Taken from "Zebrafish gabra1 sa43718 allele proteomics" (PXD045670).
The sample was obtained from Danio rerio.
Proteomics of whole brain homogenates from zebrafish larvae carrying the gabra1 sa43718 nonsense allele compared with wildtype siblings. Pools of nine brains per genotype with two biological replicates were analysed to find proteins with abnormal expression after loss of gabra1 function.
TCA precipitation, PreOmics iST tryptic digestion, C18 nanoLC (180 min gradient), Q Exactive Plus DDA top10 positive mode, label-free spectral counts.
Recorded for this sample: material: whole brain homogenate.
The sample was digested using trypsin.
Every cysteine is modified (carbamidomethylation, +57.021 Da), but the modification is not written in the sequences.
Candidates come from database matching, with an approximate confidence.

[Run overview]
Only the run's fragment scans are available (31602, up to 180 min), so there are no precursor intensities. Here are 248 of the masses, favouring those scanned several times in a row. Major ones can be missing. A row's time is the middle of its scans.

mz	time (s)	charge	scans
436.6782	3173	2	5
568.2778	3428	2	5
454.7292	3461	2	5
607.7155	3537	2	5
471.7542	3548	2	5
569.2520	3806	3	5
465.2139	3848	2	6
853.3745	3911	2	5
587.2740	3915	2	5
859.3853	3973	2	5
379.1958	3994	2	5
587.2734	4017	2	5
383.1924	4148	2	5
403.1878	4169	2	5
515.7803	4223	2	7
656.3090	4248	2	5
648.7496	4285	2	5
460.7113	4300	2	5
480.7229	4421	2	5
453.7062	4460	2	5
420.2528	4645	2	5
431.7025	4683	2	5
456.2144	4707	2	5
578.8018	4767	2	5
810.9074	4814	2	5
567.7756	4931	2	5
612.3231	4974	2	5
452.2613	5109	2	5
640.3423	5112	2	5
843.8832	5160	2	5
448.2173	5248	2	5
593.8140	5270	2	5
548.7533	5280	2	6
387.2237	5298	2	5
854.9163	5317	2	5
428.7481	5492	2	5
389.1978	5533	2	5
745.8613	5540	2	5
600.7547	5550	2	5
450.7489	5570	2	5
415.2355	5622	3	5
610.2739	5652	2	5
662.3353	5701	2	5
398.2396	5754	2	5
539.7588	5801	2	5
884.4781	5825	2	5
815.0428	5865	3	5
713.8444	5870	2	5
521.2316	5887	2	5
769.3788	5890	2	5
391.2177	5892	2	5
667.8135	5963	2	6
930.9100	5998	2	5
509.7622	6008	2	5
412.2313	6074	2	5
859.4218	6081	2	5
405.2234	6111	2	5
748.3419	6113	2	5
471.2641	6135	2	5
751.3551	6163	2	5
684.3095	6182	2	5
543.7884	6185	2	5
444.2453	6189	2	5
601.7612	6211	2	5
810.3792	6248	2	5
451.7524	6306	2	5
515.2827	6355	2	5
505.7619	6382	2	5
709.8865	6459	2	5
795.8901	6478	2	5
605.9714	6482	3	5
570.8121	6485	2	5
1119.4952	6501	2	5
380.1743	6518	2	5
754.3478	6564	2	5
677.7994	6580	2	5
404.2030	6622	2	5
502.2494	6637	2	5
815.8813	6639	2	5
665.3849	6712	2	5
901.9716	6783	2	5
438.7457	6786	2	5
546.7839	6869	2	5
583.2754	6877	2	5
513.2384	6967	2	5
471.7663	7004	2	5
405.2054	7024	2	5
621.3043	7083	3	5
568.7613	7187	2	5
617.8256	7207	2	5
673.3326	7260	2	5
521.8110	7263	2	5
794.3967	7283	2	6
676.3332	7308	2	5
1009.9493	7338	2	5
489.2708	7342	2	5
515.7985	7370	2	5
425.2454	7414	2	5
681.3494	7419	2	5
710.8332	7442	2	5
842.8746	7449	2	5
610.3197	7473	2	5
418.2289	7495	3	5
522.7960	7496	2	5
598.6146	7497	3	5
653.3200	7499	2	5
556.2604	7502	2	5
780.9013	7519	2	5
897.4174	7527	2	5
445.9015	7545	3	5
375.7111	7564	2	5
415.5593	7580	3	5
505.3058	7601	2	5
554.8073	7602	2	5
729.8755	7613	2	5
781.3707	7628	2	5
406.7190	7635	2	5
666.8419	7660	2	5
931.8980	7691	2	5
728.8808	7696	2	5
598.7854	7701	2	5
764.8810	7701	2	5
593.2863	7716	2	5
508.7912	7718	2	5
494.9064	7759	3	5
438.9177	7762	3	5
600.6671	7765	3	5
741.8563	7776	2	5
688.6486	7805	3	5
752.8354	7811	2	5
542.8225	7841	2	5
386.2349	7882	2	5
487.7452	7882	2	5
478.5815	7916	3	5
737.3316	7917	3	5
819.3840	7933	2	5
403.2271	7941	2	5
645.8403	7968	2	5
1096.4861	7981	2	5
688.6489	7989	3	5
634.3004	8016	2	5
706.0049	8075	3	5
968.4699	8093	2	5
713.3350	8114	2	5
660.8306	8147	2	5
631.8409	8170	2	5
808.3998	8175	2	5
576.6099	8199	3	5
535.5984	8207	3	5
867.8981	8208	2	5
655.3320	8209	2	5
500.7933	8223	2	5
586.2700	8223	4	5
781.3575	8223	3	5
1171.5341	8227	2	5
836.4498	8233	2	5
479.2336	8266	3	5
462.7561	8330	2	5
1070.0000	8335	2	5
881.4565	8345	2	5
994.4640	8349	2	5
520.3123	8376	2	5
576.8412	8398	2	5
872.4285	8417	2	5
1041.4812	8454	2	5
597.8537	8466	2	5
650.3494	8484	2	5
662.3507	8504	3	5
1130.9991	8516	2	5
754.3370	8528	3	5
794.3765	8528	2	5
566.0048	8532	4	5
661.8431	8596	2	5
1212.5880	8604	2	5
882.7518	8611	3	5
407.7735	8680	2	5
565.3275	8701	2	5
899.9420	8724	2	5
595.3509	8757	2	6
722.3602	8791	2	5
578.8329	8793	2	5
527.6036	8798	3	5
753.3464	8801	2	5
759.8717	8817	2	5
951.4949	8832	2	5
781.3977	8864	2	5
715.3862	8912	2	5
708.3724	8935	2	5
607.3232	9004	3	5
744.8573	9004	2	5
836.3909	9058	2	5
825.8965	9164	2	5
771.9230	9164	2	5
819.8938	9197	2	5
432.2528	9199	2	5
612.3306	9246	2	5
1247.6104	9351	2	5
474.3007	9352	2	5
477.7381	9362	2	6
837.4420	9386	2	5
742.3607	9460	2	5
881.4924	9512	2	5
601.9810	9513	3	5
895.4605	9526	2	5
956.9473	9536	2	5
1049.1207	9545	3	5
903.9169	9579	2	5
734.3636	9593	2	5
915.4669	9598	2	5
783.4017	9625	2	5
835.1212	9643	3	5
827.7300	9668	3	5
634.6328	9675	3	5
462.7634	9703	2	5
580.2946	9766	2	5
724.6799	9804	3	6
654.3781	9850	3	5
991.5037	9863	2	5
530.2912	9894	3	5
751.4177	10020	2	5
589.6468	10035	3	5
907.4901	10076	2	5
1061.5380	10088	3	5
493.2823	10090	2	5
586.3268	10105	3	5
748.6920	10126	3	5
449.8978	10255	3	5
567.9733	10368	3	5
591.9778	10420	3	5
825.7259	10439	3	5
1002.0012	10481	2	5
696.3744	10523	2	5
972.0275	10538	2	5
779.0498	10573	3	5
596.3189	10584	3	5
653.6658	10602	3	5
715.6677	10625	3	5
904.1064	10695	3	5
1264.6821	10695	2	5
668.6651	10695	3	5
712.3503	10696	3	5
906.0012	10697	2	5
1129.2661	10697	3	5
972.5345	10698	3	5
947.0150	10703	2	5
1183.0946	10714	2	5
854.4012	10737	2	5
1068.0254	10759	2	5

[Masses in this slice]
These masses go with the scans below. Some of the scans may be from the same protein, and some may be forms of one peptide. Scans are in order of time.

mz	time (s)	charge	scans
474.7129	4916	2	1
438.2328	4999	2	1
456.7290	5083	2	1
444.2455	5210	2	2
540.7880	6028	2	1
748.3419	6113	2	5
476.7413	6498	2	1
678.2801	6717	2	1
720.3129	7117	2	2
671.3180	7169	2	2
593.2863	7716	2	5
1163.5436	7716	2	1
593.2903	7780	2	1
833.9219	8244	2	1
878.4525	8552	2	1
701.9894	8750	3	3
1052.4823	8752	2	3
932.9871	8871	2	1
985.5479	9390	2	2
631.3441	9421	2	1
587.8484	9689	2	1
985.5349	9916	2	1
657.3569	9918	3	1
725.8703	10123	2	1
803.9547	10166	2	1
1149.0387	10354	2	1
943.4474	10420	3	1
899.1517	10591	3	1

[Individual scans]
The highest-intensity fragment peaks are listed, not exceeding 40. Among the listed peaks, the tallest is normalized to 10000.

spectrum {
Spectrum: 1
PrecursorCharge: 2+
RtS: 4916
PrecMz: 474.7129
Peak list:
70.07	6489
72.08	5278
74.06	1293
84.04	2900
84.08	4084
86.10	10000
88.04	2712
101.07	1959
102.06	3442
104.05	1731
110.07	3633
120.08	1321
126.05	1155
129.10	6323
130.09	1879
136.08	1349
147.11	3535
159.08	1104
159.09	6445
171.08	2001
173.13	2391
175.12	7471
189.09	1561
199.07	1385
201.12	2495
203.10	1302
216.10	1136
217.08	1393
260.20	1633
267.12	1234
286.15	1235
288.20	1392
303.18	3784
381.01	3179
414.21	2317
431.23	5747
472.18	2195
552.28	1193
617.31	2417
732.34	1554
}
Putative IDs:
1. ESDWQQR (99%)
Annotated peaks: 175.12 y1, 303.18 y2, 431.23 y3, 617.31 y4, 732.34 y5, 217.08 b2, 286.15 y2-NH3, 414.21 y3-NH3, 199.07 b2-H2O, 102.06 a1, 189.09 a2, 84.04 immonium E-H2O, 88.04 immonium D, 101.07 immonium Q, 159.09 immonium W

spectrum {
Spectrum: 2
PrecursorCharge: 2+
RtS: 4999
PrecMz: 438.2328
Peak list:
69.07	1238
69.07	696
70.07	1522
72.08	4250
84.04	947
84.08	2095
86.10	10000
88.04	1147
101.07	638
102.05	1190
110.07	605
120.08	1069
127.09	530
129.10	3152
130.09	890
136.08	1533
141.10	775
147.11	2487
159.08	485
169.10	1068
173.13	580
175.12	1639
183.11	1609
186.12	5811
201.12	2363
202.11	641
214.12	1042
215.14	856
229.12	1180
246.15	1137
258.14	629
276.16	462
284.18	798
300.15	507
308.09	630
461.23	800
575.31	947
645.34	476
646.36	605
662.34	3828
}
Putative IDs:
1. NVSSLEAR (98%)
Annotated peaks: 175.12 y1, 246.15 y2, 575.31 y5, 662.34 y6, 214.12 b2, 186.12 a2, 173.13 internal SL-CO, 183.11 internal SL-H2O, 201.12 internal SL, 72.08 immonium V, 84.04 immonium E-H2O, 86.10 immonium L/I, 102.05 immonium E

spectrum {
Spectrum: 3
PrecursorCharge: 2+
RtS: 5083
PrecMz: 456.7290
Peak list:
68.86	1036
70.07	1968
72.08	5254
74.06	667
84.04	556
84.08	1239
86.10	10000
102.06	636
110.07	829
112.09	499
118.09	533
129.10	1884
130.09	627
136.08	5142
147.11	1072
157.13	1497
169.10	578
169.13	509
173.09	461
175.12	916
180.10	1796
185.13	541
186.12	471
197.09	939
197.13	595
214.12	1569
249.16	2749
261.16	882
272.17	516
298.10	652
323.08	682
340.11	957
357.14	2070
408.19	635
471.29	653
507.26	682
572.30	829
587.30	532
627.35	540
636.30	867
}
Putative IDs:
1. LYEVM(+15.99)NK (99%)
Annotated peaks: 147.11 y1, 261.16 y2, 408.19 y3, 507.26 y4, 636.30 y5, 129.10 y1-H2O, 130.09 y1-NH3, 572.30 y5-CH4SO, 249.16 a2, 72.08 immonium V, 84.04 immonium E-H2O, 84.08 immonium K-NH3, 86.10 immonium L/I, 102.06 immonium E, 136.08 immonium Y

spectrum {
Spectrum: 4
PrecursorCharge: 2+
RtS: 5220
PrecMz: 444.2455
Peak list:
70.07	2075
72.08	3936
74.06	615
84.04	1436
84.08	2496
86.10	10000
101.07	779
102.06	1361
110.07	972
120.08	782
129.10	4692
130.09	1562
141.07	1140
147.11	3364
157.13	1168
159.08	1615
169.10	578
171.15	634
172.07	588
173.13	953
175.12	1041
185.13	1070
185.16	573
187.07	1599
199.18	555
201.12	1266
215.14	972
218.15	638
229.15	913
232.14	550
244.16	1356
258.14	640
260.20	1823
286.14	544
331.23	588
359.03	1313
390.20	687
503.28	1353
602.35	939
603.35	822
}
Putative IDs:
1. GEVVLNEK (99%)
Annotated peaks: 147.11 y1, 390.20 y3, 503.28 y4, 602.35 y5, 187.07 b2, 286.14 b3, 129.10 y1-H2O, 130.09 y1-NH3, 159.08 a2, 258.14 a3, 72.08 immonium V, 84.04 immonium E-H2O, 84.08 immonium K-NH3, 86.10 immonium L/I, 102.06 immonium E

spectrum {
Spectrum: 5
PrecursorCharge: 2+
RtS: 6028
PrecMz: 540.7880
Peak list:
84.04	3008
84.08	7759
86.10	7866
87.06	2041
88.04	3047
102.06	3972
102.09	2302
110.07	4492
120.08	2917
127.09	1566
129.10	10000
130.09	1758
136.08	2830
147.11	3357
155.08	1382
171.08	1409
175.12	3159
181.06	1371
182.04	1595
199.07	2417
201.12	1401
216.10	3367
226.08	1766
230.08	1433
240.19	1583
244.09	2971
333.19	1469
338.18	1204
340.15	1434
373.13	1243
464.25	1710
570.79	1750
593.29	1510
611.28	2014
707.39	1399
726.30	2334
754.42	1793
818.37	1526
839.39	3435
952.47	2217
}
Putative IDs:
1. KLIDYDSAR (99%)
Annotated peaks: 175.12 y1, 333.19 y3, 611.28 y5, 726.30 y6, 839.39 y7, 952.47 y8, 216.10 y4-NH3++, 84.08 immonium K-NH3, 86.10 immonium L/I, 88.04 immonium D, 136.08 immonium Y

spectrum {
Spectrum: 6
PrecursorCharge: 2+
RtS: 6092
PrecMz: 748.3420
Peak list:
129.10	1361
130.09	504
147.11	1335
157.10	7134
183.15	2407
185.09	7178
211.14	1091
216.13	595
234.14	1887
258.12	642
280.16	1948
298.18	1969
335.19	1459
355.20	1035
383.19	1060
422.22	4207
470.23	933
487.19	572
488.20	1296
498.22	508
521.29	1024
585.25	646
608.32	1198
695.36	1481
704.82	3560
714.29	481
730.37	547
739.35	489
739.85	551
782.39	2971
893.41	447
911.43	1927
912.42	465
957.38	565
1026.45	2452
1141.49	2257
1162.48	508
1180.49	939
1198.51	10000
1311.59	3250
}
Putative IDs:
1. SPLGDDESSSVSTSK (99%)
Annotated peaks: 147.11 y1, 234.14 y2, 335.19 y3, 422.22 y4, 521.29 y5, 608.32 y6, 695.36 y7, 782.39 y8, 911.43 y9, 1026.45 y10, 1141.49 y11, 1198.51 y12, 1311.59 y13, 704.82 y14++, 185.09 b2, 298.18 b3, 355.20 b4, 470.23 b5, 585.25 b6, 714.29 b7, 129.10 y1-H2O, 130.09 y1-NH3, 216.13 y2-H2O, 1180.49 y12-H2O, 280.16 b3-H2O, 957.38 b10-H2O, 157.10 a2, 183.15 internal PL-CO, 211.14 internal PL, 383.19 internal PLGD, 498.22 internal PLGDD

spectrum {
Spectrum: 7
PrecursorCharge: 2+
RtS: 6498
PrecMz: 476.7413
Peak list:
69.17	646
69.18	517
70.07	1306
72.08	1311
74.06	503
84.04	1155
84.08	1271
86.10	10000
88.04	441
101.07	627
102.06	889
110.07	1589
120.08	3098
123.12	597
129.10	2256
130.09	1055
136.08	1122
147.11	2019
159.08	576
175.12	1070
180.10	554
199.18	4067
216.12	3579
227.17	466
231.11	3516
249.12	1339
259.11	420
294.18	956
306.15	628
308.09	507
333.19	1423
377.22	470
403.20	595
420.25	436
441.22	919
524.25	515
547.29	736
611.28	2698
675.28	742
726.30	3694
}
Against scan 5, the neutral mass is about 128.09 Da lighter. Recurring here: scan 5's y1, y3, y5 and y6.
Putative IDs:
1. LIDYDSAR (95%)
Annotated peaks: 175.12 y1, 333.19 y3, 611.28 y5, 726.30 y6, 227.17 b2, 199.18 a2, 159.08 internal SA, 86.10 immonium L/I, 88.04 immonium D, 136.08 immonium Y

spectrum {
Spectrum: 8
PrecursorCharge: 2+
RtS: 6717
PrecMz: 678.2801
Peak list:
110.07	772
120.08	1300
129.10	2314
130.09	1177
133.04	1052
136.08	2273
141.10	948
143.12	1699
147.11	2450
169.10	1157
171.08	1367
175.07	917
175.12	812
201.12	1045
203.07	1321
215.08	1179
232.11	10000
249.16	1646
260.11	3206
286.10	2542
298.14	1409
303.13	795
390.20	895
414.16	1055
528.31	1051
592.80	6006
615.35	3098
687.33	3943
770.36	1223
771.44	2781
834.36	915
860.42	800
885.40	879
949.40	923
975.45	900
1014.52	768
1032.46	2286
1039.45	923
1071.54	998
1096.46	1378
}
Putative IDs:
1. CVFDM(+15.99)PAENEK (90%)
Annotated peaks: 147.11 y1, 390.20 y3, 687.33 y6, 834.36 y7, 949.40 y8, 1096.46 y9, 260.11 b2, 129.10 y1-H2O, 130.09 y1-NH3, 770.36 y7-CH4SO, 885.40 y8-CH4SO, 1032.46 y9-CH4SO, 133.04 a1, 232.11 a2, 298.14 internal PAE, 120.08 immonium F

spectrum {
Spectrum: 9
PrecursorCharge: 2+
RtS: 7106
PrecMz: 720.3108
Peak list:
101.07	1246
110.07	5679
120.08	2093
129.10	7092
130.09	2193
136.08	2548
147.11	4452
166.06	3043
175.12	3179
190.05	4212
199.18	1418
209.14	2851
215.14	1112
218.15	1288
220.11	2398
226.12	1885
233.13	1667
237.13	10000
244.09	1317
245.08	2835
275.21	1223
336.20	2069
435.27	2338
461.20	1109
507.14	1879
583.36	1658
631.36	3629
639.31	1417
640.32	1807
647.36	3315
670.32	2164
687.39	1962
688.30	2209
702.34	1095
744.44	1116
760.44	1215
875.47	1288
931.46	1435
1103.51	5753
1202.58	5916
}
Putative IDs:
1. (+42.01)-M(+15.99)DEM(+15.99)DLPQMKK (70%)
2. (+42.01)-MDEM(+15.99)DLPQM(+15.99)KK (10%)
3. (+42.01)-M(+15.99)DEMDLPQM(+15.99)KK (10%)
These differ only in where the modification sits.
Annotated peaks for the leading candidate: 147.11 y1, 275.21 y2, 631.36 y5, 744.44 y6, 190.05 b1, 129.10 y1-H2O, 130.09 y1-NH3, 101.07 immonium Q

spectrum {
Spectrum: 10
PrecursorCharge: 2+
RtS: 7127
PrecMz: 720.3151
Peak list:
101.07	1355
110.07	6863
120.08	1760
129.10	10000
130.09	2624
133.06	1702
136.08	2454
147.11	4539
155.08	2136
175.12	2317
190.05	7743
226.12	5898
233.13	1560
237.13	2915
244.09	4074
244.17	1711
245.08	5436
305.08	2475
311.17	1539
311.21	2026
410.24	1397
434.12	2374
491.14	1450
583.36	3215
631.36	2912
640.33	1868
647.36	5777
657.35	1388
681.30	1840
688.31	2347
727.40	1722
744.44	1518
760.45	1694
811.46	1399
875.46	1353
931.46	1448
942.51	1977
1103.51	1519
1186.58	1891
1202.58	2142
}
Putative IDs:
1. (+42.01)-M(+15.99)DEMDLPQM(+15.99)KK (85%)
2. (+42.01)-M(+15.99)DEM(+15.99)DLPQMKK (10%)
These differ only in where the modification sits.
Annotated peaks for the leading candidate: 147.11 y1, 647.36 y5, 190.05 b1, 305.08 b2, 434.12 b3, 129.10 y1-H2O, 130.09 y1-NH3, 583.36 y5-CH4SO, 811.46 y7-CH4SO, 942.51 y8-CH4SO, 1186.58 y10-CH4SO, 491.14 internal DEMD, 101.07 immonium Q

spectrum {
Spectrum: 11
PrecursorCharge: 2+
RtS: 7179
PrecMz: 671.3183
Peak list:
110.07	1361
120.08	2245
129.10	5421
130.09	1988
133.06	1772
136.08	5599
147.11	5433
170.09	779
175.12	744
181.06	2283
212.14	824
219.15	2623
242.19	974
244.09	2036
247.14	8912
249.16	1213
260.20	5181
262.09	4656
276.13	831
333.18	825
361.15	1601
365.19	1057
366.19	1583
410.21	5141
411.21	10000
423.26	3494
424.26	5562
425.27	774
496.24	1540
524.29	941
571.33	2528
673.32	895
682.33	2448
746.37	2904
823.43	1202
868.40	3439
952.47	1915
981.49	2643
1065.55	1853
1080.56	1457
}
Putative IDs:
1. NM(+15.99)VIGESVYGEK (90%)
Annotated peaks: 147.11 y1, 333.18 y3, 496.24 y4, 868.40 y8, 981.49 y9, 1080.56 y10, 262.09 b2, 361.15 b3, 129.10 y1-H2O, 130.09 y1-NH3, 136.08 immonium Y

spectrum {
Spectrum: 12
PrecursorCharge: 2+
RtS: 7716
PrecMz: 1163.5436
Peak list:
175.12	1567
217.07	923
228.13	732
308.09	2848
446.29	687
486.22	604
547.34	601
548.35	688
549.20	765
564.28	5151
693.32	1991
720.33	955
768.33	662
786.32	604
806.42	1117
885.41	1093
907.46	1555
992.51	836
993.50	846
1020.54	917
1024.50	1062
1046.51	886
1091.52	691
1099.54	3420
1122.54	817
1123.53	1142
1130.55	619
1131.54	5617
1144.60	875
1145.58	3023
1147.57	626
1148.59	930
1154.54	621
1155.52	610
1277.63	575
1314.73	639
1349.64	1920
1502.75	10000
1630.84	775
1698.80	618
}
Putative IDs:
1. M(+15.99)SAENM(+15.99)KPQEQLTLEPYER (99%)
Annotated peaks: 175.12 y1, 564.28 y4, 693.32 y5, 907.46 y7, 1020.54 y8, 1148.59 y9, 1277.63 y10, 1502.75 y12, 1630.84 y13, 1046.51 y17++, 549.20 b5, 1698.80 b15-CH4SO, 1131.54 precursor-CH4SO++, 1154.54 precursor-H2O++

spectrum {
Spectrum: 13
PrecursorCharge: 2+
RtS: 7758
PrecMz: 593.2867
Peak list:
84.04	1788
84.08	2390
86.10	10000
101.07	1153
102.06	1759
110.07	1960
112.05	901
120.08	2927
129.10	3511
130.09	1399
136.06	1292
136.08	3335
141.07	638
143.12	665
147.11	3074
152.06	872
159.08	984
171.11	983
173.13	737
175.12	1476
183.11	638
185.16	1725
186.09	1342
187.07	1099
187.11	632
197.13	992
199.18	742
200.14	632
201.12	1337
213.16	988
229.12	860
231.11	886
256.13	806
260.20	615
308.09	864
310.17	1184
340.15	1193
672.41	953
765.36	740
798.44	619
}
Putative IDs:
1. QFNGPGFQYK (60%)
Annotated peaks: 147.11 y1, 310.17 y2, 129.10 y1-H2O, 130.09 y1-NH3, 101.07 a1, 84.04 immonium Q-NH3, 84.08 immonium K-NH3, 120.08 immonium F, 136.08 immonium Y

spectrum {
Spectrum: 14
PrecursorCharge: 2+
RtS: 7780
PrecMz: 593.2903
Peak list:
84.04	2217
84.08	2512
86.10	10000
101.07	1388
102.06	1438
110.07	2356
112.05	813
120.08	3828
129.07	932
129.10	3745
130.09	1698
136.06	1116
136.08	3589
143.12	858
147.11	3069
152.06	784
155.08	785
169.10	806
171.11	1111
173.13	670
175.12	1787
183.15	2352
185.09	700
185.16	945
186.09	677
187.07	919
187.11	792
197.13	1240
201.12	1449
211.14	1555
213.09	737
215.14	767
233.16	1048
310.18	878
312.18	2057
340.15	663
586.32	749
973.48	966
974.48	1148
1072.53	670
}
Putative IDs:
1. QFNGPGFQYK (60%)
Annotated peaks: 147.11 y1, 310.18 y2, 129.10 y1-H2O, 130.09 y1-NH3, 101.07 a1, 84.04 immonium Q-NH3, 84.08 immonium K-NH3, 120.08 immonium F, 136.08 immonium Y

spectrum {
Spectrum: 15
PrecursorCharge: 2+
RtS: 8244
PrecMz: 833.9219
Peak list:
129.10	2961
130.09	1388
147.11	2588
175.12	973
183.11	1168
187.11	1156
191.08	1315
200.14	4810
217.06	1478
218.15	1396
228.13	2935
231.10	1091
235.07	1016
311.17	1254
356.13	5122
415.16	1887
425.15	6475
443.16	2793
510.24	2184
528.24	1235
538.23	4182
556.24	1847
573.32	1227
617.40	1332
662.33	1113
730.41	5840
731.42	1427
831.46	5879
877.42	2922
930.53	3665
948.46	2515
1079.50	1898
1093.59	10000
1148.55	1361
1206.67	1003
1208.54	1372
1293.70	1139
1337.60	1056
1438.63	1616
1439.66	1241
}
Putative IDs:
1. EPM(+15.99)SIYVTPSNSVVK (99%)
Annotated peaks: 147.11 y1, 730.41 y7, 831.46 y8, 930.53 y9, 1093.59 y10, 1206.67 y11, 1293.70 y12, 129.10 y1-H2O, 130.09 y1-NH3, 356.13 b3-H2O, 443.16 b4-H2O, 556.24 b5-H2O, 187.11 internal SV, 217.06 internal M(+15.99)S-H2O, 235.07 internal M(+15.99)S
Further peaks fit a co-eluting peptide: NLTEEMASQDESIAK, charge 2, m/z 833.38; its peaks: 218.15 y2, 228.13 b2, 662.33 y6, 877.42 y8, 948.46 y9, 1079.50 y10, 1208.54 y11, 1438.63 y13

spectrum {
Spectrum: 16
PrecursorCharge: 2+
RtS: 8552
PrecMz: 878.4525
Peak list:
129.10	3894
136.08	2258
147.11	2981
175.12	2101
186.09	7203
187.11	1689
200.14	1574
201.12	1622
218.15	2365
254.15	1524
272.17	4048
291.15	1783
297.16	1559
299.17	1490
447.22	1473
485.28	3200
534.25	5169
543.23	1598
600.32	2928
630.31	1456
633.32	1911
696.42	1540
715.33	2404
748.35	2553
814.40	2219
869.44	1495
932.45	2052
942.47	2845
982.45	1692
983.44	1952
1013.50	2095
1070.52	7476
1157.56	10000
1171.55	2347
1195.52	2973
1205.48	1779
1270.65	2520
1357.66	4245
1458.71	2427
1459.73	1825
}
Putative IDs:
1. ADLSVQLSGATVGGTHSR (30%)
Annotated peaks: 175.12 y1, 814.40 y8, 1270.65 y13, 942.47 b10, 869.44 precursor-H2O++

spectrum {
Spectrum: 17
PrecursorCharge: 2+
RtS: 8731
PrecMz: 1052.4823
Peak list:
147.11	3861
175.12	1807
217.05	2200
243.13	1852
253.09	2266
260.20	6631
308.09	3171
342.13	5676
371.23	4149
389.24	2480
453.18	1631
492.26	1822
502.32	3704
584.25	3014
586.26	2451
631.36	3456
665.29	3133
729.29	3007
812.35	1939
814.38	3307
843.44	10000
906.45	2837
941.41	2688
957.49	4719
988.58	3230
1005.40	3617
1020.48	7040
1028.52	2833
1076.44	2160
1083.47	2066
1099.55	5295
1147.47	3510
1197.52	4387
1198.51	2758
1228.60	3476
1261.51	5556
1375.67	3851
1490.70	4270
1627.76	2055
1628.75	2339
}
Putative IDs:
1. VETM(+15.99)HDFEAANPDELELK (99%)
Annotated peaks: 147.11 y1, 260.20 y2, 389.24 y3, 502.32 y4, 631.36 y5, 843.44 y7, 957.49 y8, 1028.52 y9, 1099.55 y10, 1228.60 y11, 1375.67 y12, 1490.70 y13, 1627.76 y14, 814.38 y14++, 729.29 b6, 1005.40 b8, 1076.44 b9, 1147.47 b10, 1261.51 b11, 371.23 y3-H2O, 665.29 b6-CH4SO, 812.35 b7-CH4SO, 1083.47 b10-CH4SO, 1197.52 b11-CH4SO, 1020.48 precursor-CH4SO++, 243.13 internal EL, 253.09 internal HD, 342.13 internal PDE, 584.25 internal PDELE, 1628.75 y14 iso1

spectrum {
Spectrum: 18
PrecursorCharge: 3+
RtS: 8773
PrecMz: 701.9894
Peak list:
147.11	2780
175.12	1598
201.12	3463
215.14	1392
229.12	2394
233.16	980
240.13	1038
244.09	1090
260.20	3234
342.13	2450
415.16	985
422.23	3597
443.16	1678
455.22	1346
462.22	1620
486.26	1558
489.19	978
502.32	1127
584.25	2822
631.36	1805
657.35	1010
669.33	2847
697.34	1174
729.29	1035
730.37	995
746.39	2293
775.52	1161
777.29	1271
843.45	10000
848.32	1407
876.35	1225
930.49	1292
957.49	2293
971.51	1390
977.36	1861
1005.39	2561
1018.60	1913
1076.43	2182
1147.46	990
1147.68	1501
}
The same neutral mass as scan 17, at another charge. Shared peaks include scan 17's b9, b10, y1, y2, y4, y5, y7 and y8.
Putative IDs:
1. VETM(+15.99)HDFEAANPDELELK (99%)
Annotated peaks: 147.11 y1, 260.20 y2, 502.32 y4, 631.36 y5, 746.39 y6, 843.45 y7, 422.23 y7++, 957.49 y8, 229.12 b2, 729.29 b6, 876.35 b7, 1005.39 b8, 1076.43 b9, 1147.46 b10, 201.12 a2, 342.13 internal PDE, 455.22 internal PDEL, 584.25 internal PDELE, 697.34 internal PDELEL

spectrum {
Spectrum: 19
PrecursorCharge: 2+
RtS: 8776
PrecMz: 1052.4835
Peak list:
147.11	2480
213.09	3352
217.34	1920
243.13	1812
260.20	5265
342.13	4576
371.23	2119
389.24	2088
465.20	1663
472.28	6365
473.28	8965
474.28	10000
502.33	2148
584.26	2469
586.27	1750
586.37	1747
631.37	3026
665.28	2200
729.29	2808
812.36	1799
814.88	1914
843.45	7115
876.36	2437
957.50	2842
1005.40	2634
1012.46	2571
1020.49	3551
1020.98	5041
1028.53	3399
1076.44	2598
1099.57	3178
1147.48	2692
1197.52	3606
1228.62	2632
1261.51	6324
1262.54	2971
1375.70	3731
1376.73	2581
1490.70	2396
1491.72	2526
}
The same precursor as scan 17. Recurring here: scan 17's y4, y5, y7, y8, y9, y10, y11 and y13.
Putative IDs:
1. VETM(+15.99)HDFEAANPDELELK (99%)
Annotated peaks: 147.11 y1, 260.20 y2, 389.24 y3, 502.33 y4, 631.37 y5, 843.45 y7, 957.50 y8, 1028.53 y9, 1099.57 y10, 1228.62 y11, 1490.70 y13, 729.29 b6, 876.36 b7, 1005.40 b8, 1076.44 b9, 1147.48 b10, 1261.51 b11, 371.23 y3-H2O, 812.36 b7-CH4SO, 1197.52 b11-CH4SO, 1020.49 precursor-CH4SO++, 213.09 internal PD, 243.13 internal EL, 342.13 internal PDE, 584.26 internal PDELE

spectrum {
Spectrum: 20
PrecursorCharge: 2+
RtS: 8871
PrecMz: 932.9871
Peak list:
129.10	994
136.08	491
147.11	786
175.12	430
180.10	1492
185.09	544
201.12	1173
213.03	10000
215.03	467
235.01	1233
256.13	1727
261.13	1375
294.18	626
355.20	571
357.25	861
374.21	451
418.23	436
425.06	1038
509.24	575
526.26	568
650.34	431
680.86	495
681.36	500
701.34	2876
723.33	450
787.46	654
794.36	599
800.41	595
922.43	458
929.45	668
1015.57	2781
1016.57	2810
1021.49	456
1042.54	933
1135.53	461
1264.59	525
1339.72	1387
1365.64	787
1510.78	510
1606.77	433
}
Putative IDs:
1. SPAVGNPTVIEVPADAAEK (99%)
Annotated peaks: 147.11 y1, 418.23 y4, 701.34 y7, 800.41 y8, 929.45 y9, 1042.54 y10, 1339.72 y13, 1510.78 y15, 185.09 b2, 256.13 b3, 355.20 b4, 526.26 b6, 129.10 y1-H2O, 509.24 b6-NH3
Further peaks fit a co-eluting peptide: LM(+15.99)LQTENVQANAEDFK, charge 2, m/z 933.95; its peaks: 261.13 b2, 294.18 y2, 374.21 b3, 723.33 y6, 794.36 y7, 1021.49 y9, 1135.53 y10, 1606.77 y14

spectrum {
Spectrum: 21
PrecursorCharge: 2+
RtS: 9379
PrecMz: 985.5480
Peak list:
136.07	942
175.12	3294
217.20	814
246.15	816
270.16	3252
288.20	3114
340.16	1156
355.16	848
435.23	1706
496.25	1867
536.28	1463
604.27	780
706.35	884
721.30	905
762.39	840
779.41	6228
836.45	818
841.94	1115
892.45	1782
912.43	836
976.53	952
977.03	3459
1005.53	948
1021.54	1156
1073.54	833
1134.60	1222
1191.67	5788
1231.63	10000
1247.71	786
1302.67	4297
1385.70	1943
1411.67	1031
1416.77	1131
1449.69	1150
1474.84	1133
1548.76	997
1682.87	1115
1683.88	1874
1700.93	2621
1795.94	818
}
Putative IDs:
1. (+42.01)-ARPEQVLLLEPQHELR (99%)
Annotated peaks: 175.12 y1, 288.20 y2, 779.41 y6, 1021.54 y8, 1247.71 y10, 1474.84 y12, 1700.93 y14, 270.16 b2, 496.25 b4, 836.45 b7, 1191.67 b10, 1416.77 b12, 1682.87 b14, 841.94 b14++, 762.39 y6-NH3, 706.35 b6-NH3, 976.53 precursor-H2O++, 977.03 precursor-NH3++, 355.16 internal PEQ, 1683.88 b14 iso1
Further peaks fit a co-eluting peptide: AGTGAYM(+15.99)APEILNETPYR, charge 2, m/z 985.47; its peaks: 435.23 y3, 536.28 y4, 892.45 y7, 1005.53 y8, 1231.63 y10, 1302.67 y11, 1449.69 y12

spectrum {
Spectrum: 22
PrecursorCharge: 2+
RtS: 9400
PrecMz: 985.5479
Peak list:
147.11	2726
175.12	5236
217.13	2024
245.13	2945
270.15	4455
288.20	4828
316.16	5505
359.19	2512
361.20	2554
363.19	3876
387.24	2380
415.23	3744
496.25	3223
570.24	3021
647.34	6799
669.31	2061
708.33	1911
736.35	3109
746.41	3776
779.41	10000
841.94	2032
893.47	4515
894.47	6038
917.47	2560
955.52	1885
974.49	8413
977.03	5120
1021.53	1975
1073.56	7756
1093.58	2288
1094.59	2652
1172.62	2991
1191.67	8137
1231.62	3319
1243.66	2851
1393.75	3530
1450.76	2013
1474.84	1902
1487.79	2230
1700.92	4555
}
Same precursor as scan 21 and at about the same time. Recurring here: that scan's b10, b14++, y1, y2, y6, y8, y12 and y14.
Putative IDs:
1. (+42.01)-ARPEQVLLLEPQHELR (90%)
Annotated peaks: 175.12 y1, 288.20 y2, 779.41 y6, 1021.53 y8, 1474.84 y12, 1700.92 y14, 270.15 b2, 496.25 b4, 1191.67 b10, 841.94 b14++, 977.03 precursor-NH3++
Further peaks fit a co-eluting peptide: DDDSSGPTTTVFVGNISEK, charge 2, m/z 984.95; its peaks: 147.11 y1, 363.19 y3, 647.34 y6, 746.41 y7, 893.47 y8, 1093.58 y10

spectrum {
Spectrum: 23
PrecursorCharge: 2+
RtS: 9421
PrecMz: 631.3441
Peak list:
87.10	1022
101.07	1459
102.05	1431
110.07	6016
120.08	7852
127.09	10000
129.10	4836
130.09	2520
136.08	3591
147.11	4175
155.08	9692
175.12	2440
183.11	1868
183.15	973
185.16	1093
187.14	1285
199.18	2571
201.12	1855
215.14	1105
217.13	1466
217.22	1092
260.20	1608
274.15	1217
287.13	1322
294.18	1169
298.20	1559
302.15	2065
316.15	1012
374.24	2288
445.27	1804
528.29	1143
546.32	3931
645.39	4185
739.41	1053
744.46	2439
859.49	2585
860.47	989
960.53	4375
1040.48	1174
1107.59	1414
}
Putative IDs:
1. GPFTDVVTANLK (99%)
Annotated peaks: 147.11 y1, 260.20 y2, 374.24 y3, 445.27 y4, 546.32 y5, 645.39 y6, 744.46 y7, 859.49 y8, 960.53 y9, 1107.59 y10, 155.08 b2, 302.15 b3, 129.10 y1-H2O, 130.09 y1-NH3, 127.09 a2, 274.15 a3, 183.11 internal VT-H2O, 201.12 internal VT, 287.13 internal TAN, 316.15 internal TDV, 120.08 immonium F

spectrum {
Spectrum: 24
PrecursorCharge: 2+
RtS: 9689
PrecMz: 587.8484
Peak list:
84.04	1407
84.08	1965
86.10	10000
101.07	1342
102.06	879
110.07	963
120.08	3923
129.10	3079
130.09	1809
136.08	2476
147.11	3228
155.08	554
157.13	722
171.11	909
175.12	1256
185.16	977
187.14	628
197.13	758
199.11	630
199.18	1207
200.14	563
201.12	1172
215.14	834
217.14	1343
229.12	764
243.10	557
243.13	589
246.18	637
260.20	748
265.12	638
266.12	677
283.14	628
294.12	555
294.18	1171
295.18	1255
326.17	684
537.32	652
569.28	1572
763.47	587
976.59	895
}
Putative IDs:
1. TPGGVYLNLLK (99%)
Annotated peaks: 147.11 y1, 260.20 y2, 763.47 y6, 537.32 y10++, 199.11 b2, 129.10 y1-H2O, 130.09 y1-NH3, 171.11 a2, 84.08 immonium K-NH3, 86.10 immonium L/I, 136.08 immonium Y

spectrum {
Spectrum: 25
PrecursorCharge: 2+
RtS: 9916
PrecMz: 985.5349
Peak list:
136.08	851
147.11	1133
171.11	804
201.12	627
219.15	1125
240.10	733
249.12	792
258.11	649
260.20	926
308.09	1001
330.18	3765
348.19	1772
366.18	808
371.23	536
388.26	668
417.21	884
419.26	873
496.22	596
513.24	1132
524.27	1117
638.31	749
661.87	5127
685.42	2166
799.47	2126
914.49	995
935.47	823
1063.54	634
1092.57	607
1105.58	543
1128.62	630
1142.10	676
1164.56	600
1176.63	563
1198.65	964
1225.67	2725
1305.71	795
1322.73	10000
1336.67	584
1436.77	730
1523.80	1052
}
Putative IDs:
1. VTFVSNPPTLDNPSIQIK (99%)
Annotated peaks: 147.11 y1, 260.20 y2, 388.26 y3, 685.42 y6, 799.47 y7, 914.49 y8, 1128.62 y10, 1225.67 y11, 1322.73 y12, 661.87 y12++, 1436.77 y13, 1523.80 y14, 201.12 b2, 348.19 b3, 371.23 y3-NH3, 1305.71 y12-NH3, 330.18 b3-H2O, 249.12 internal TF, 524.27 internal PPTLD, 638.31 internal PPTLDN

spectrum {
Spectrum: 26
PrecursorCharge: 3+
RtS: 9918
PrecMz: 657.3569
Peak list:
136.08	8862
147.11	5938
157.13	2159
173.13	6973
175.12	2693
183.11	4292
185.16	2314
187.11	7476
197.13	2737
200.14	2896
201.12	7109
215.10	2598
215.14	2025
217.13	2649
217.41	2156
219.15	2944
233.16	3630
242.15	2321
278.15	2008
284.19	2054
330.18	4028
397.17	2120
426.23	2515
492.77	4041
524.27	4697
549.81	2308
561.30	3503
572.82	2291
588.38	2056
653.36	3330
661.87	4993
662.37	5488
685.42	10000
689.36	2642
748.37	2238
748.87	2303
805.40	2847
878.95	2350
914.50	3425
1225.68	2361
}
The same neutral mass as scan 25, at another charge and at about the same time. Recurring here: scan 25's b2, y1, y6, y8, y11 and y12++.
Putative IDs:
1. VTFVSNPPTLDNPSIQIK (90%)
Annotated peaks: 147.11 y1, 588.38 y5, 685.42 y6, 914.50 y8, 1225.68 y11, 661.87 y12++, 201.12 b2, 653.36 y12-NH3++, 183.11 b2-H2O, 330.18 b3-H2O, 173.13 a2, 426.23 internal PSIQ, 524.27 internal PPTLD

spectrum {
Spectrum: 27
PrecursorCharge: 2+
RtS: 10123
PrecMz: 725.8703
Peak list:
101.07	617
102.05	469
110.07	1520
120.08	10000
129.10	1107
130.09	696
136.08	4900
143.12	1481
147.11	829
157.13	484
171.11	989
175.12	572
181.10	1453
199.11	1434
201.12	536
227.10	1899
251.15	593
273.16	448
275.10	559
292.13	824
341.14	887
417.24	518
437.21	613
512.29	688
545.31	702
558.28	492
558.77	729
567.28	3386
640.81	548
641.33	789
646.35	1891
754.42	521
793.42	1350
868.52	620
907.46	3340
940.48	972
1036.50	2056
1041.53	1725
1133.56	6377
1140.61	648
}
Putative IDs:
1. GLFPENFTQRLE (99%)
Annotated peaks: 417.24 y3, 545.31 y4, 646.35 y5, 793.42 y6, 907.46 y7, 1036.50 y8, 1133.56 y9, 567.28 y9++, 640.81 y10++, 171.11 b2, 558.28 y9-H2O++, 558.77 y9-NH3++, 143.12 a2, 199.11 internal PE-CO, 227.10 internal PE, 341.14 internal PEN, 101.07 immonium Q, 102.05 immonium E, 120.08 immonium F
Further peaks fit a co-eluting peptide: YQTSFDEYVTGEIEHVTR, charge 3, m/z 725.34; its peaks: 175.12 y1, 292.13 b2, 512.29 y4, 754.42 y6, 940.48 y8, 1041.53 y9, 1140.61 y10

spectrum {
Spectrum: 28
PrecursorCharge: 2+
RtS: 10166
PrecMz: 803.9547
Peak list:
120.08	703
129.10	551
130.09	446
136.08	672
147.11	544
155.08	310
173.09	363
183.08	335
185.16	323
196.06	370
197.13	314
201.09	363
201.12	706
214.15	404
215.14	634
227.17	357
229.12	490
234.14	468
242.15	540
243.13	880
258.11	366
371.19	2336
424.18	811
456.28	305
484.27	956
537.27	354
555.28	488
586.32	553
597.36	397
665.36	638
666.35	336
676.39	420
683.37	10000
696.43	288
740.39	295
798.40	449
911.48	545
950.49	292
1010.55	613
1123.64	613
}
Putative IDs:
1. LEQILVLDPPNDLK (99%)
Annotated peaks: 147.11 y1, 586.32 y5, 683.37 y6, 798.40 y7, 911.48 y8, 1010.55 y9, 1123.64 y10, 243.13 b2, 371.19 b3, 484.27 b4, 597.36 b5, 696.43 b6, 129.10 y1-H2O, 130.09 y1-NH3, 665.36 y6-H2O, 215.14 a2, 456.28 a4, 201.12 internal LD-CO, 214.15 internal QI-CO, 227.17 internal IL, 229.12 internal LD, 242.15 internal QI, 258.11 internal EQ, 424.18 internal DPPN, 537.27 internal PPNDL

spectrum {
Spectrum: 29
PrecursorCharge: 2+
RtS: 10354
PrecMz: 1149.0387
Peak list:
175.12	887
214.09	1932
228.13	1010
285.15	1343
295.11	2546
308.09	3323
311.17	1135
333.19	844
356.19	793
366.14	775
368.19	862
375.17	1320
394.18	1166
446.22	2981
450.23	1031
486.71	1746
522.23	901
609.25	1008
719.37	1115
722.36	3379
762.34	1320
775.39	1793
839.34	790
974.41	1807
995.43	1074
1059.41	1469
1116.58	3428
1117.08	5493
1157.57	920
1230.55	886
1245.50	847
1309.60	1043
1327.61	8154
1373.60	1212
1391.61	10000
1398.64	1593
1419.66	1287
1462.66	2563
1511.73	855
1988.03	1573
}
Putative IDs:
1. FM(+15.99)VQSLLAPPDM(+15.99)TDTEGVWK (90%)
Annotated peaks: 333.19 y2, 719.37 y6, 1391.61 y12, 1462.66 y13, 295.11 b2, 394.18 b3, 522.23 b4, 722.36 b6, 1230.55 y11-CH4SO, 1327.61 y12-CH4SO, 1373.60 y12-H2O, 1398.64 y13-CH4SO, 1511.73 y14-CH4SO, 375.17 internal M(+15.99)VQ

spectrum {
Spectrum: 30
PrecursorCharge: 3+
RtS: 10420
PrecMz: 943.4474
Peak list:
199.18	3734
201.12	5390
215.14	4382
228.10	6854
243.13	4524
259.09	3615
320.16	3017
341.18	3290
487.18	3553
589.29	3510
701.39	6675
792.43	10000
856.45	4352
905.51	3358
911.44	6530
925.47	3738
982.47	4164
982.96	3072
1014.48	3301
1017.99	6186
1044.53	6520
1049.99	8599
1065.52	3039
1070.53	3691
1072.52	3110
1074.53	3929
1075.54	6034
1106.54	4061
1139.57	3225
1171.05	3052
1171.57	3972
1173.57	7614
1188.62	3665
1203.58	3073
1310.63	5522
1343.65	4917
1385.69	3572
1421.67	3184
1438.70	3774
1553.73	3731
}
Putative IDs:
1. ASSLEEIADM(+15.99)VLDQHETSGPLGEEVR (90%)
Annotated peaks: 589.29 y5, 856.45 y8, 1044.53 y10, 1173.57 y11, 1310.63 y12, 1438.70 y13, 1553.73 y14, 1014.48 y18++, 1049.99 y19++, 1106.54 y20++, 1171.05 y21++, 925.47 y9-H2O, 1421.67 y13-NH3, 982.47 y18-CH4SO++, 1017.99 y19-CH4SO++, 1074.53 y20-CH4SO++, 228.10 b3-H2O, 341.18 b4-H2O

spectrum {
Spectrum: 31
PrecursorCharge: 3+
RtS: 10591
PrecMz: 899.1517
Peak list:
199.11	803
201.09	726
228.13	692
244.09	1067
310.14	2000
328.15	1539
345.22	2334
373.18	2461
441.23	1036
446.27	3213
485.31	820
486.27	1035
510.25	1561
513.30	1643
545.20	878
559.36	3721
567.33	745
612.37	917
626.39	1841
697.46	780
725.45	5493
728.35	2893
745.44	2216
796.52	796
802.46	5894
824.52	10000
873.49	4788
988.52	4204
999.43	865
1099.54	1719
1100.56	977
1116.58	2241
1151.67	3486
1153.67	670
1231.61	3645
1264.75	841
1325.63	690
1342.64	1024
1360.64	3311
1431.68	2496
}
Putative IDs:
1. KGDIVLVVPTELAEDQDAGWLTGIR (99%)
Annotated peaks: 345.22 y3, 446.27 y4, 559.36 y5, 745.44 y6, 802.46 y7, 873.49 y8, 988.52 y9, 1116.58 y10, 1231.61 y11, 1360.64 y12, 1431.68 y13, 513.30 b5, 626.39 b6, 725.45 b7, 824.52 b8, 1151.67 b11, 1264.75 b12, 1099.54 y10-NH3, 1342.64 y12-H2O, 199.11 b4-NH3++, 567.33 b11-H2O++, 485.31 a5, 697.46 a7, 796.52 a8, 201.09 internal AE, 244.09 internal DQ, 310.14 internal PTE-H2O, 328.15 internal PTE

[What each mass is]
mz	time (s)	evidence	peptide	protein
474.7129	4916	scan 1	ESDWQQR	amph
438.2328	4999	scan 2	NVSSLEAR	amph
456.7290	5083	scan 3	LYEVM(+15.99)NK	amph
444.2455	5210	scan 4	GEVVLNEK	si:ch73-22o12.1
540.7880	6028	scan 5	KLIDYDSAR	amph
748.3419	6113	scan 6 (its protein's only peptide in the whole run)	SPLGDDESSSVSTSK	opn1mw1 (or a close relative) (rests on one peptide)
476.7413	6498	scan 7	LIDYDSAR	amph
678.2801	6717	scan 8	CVFDM(+15.99)PAENEK	vapb
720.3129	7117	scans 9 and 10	(+42.01)-M(+15.99)DEMDLPQM(+15.99)KK (site uncertain)	gng13b
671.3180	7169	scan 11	NM(+15.99)VIGESVYGEK	fbl
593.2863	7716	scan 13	QFNGPGFQYK (uncertain)	l1camb, if the peptide is right
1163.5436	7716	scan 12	M(+15.99)SAENM(+15.99)KPQEQLTLEPYER	fbl
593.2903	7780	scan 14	QFNGPGFQYK (uncertain)	l1camb, if the peptide is right
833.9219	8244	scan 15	EPM(+15.99)SIYVTPSNSVVK	l1camb
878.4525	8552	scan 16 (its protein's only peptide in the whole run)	ADLSVQLSGATVGGTHSR (only a guess)	prf1.2, if the peptide is right (rests on one peptide)
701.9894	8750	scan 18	VETM(+15.99)HDFEAANPDELELK	amph
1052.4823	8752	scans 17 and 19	VETM(+15.99)HDFEAANPDELELK	amph
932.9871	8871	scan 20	SPAVGNPTVIEVPADAAEK	l1camb
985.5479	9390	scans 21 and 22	(+42.01)-ARPEQVLLLEPQHELR	vapb
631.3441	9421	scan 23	GPFTDVVTANLK	vapal
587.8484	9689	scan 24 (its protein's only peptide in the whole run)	TPGGVYLNLLK	phax (rests on one peptide)
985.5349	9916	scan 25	VTFVSNPPTLDNPSIQIK	si:ch73-22o12.1
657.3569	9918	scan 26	VTFVSNPPTLDNPSIQIK	si:ch73-22o12.1
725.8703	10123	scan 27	GLFPENFTQRLE	amph
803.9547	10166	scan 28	LEQILVLDPPNDLK	vapal
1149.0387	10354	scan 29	FM(+15.99)VQSLLAPPDM(+15.99)TDTEGVWK	vapb
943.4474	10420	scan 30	ASSLEEIADM(+15.99)VLDQHETSGPLGEEVR	slc4a10a
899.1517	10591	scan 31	KGDIVLVVPTELAEDQDAGWLTGIR	amph

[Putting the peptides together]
- Scans 1, 2, 3, 5, 7, 17, 18, 19, 27 and 31: 8 peptides of Amphiphysin isoform X1 (amph, A0A8M3AXC2). These scans cover residues 141-149, 208-215, 227-233, 1238-1287 and 1294-1305 of its 1305 residues.
- Scans 4, 25 and 26: 2 peptides of Poliovirus receptor (si:ch73-22o12.1, A0ACD6B5L7). These scans cover residues 89-106 and 410-417 of its 505 residues.
- Scans 8, 21, 22 and 29: 3 peptides of VAMP (vesicle-associated membrane protein)-associated protein B and C (vapb, Q6P2B0). These scans cover residues 2-17, 88-107 and 121-131 of its 243 residues.
- Scans 11 and 12: 2 peptides of rRNA 2'-O-methyltransferase fibrillarin (fbl, Q7ZTZ4). These scans cover residues 106-117 and 282-300 of its 317 residues.
- Scans 15 and 20: 2 peptides of Neural cell adhesion molecule L1 (l1camb, Q6U7I5). These scans cover residues 227-241 and 869-887 of its 1269 residues. Scans 13 and 14 may belong here too.
- Scans 23 and 28: 2 peptides of VAMP (Vesicle-associated membrane protein)-associated protein A, like isoform X1 (vapal, A0AC58GQ68). These scans cover residues 4-17 and 20-31 of its 297 residues.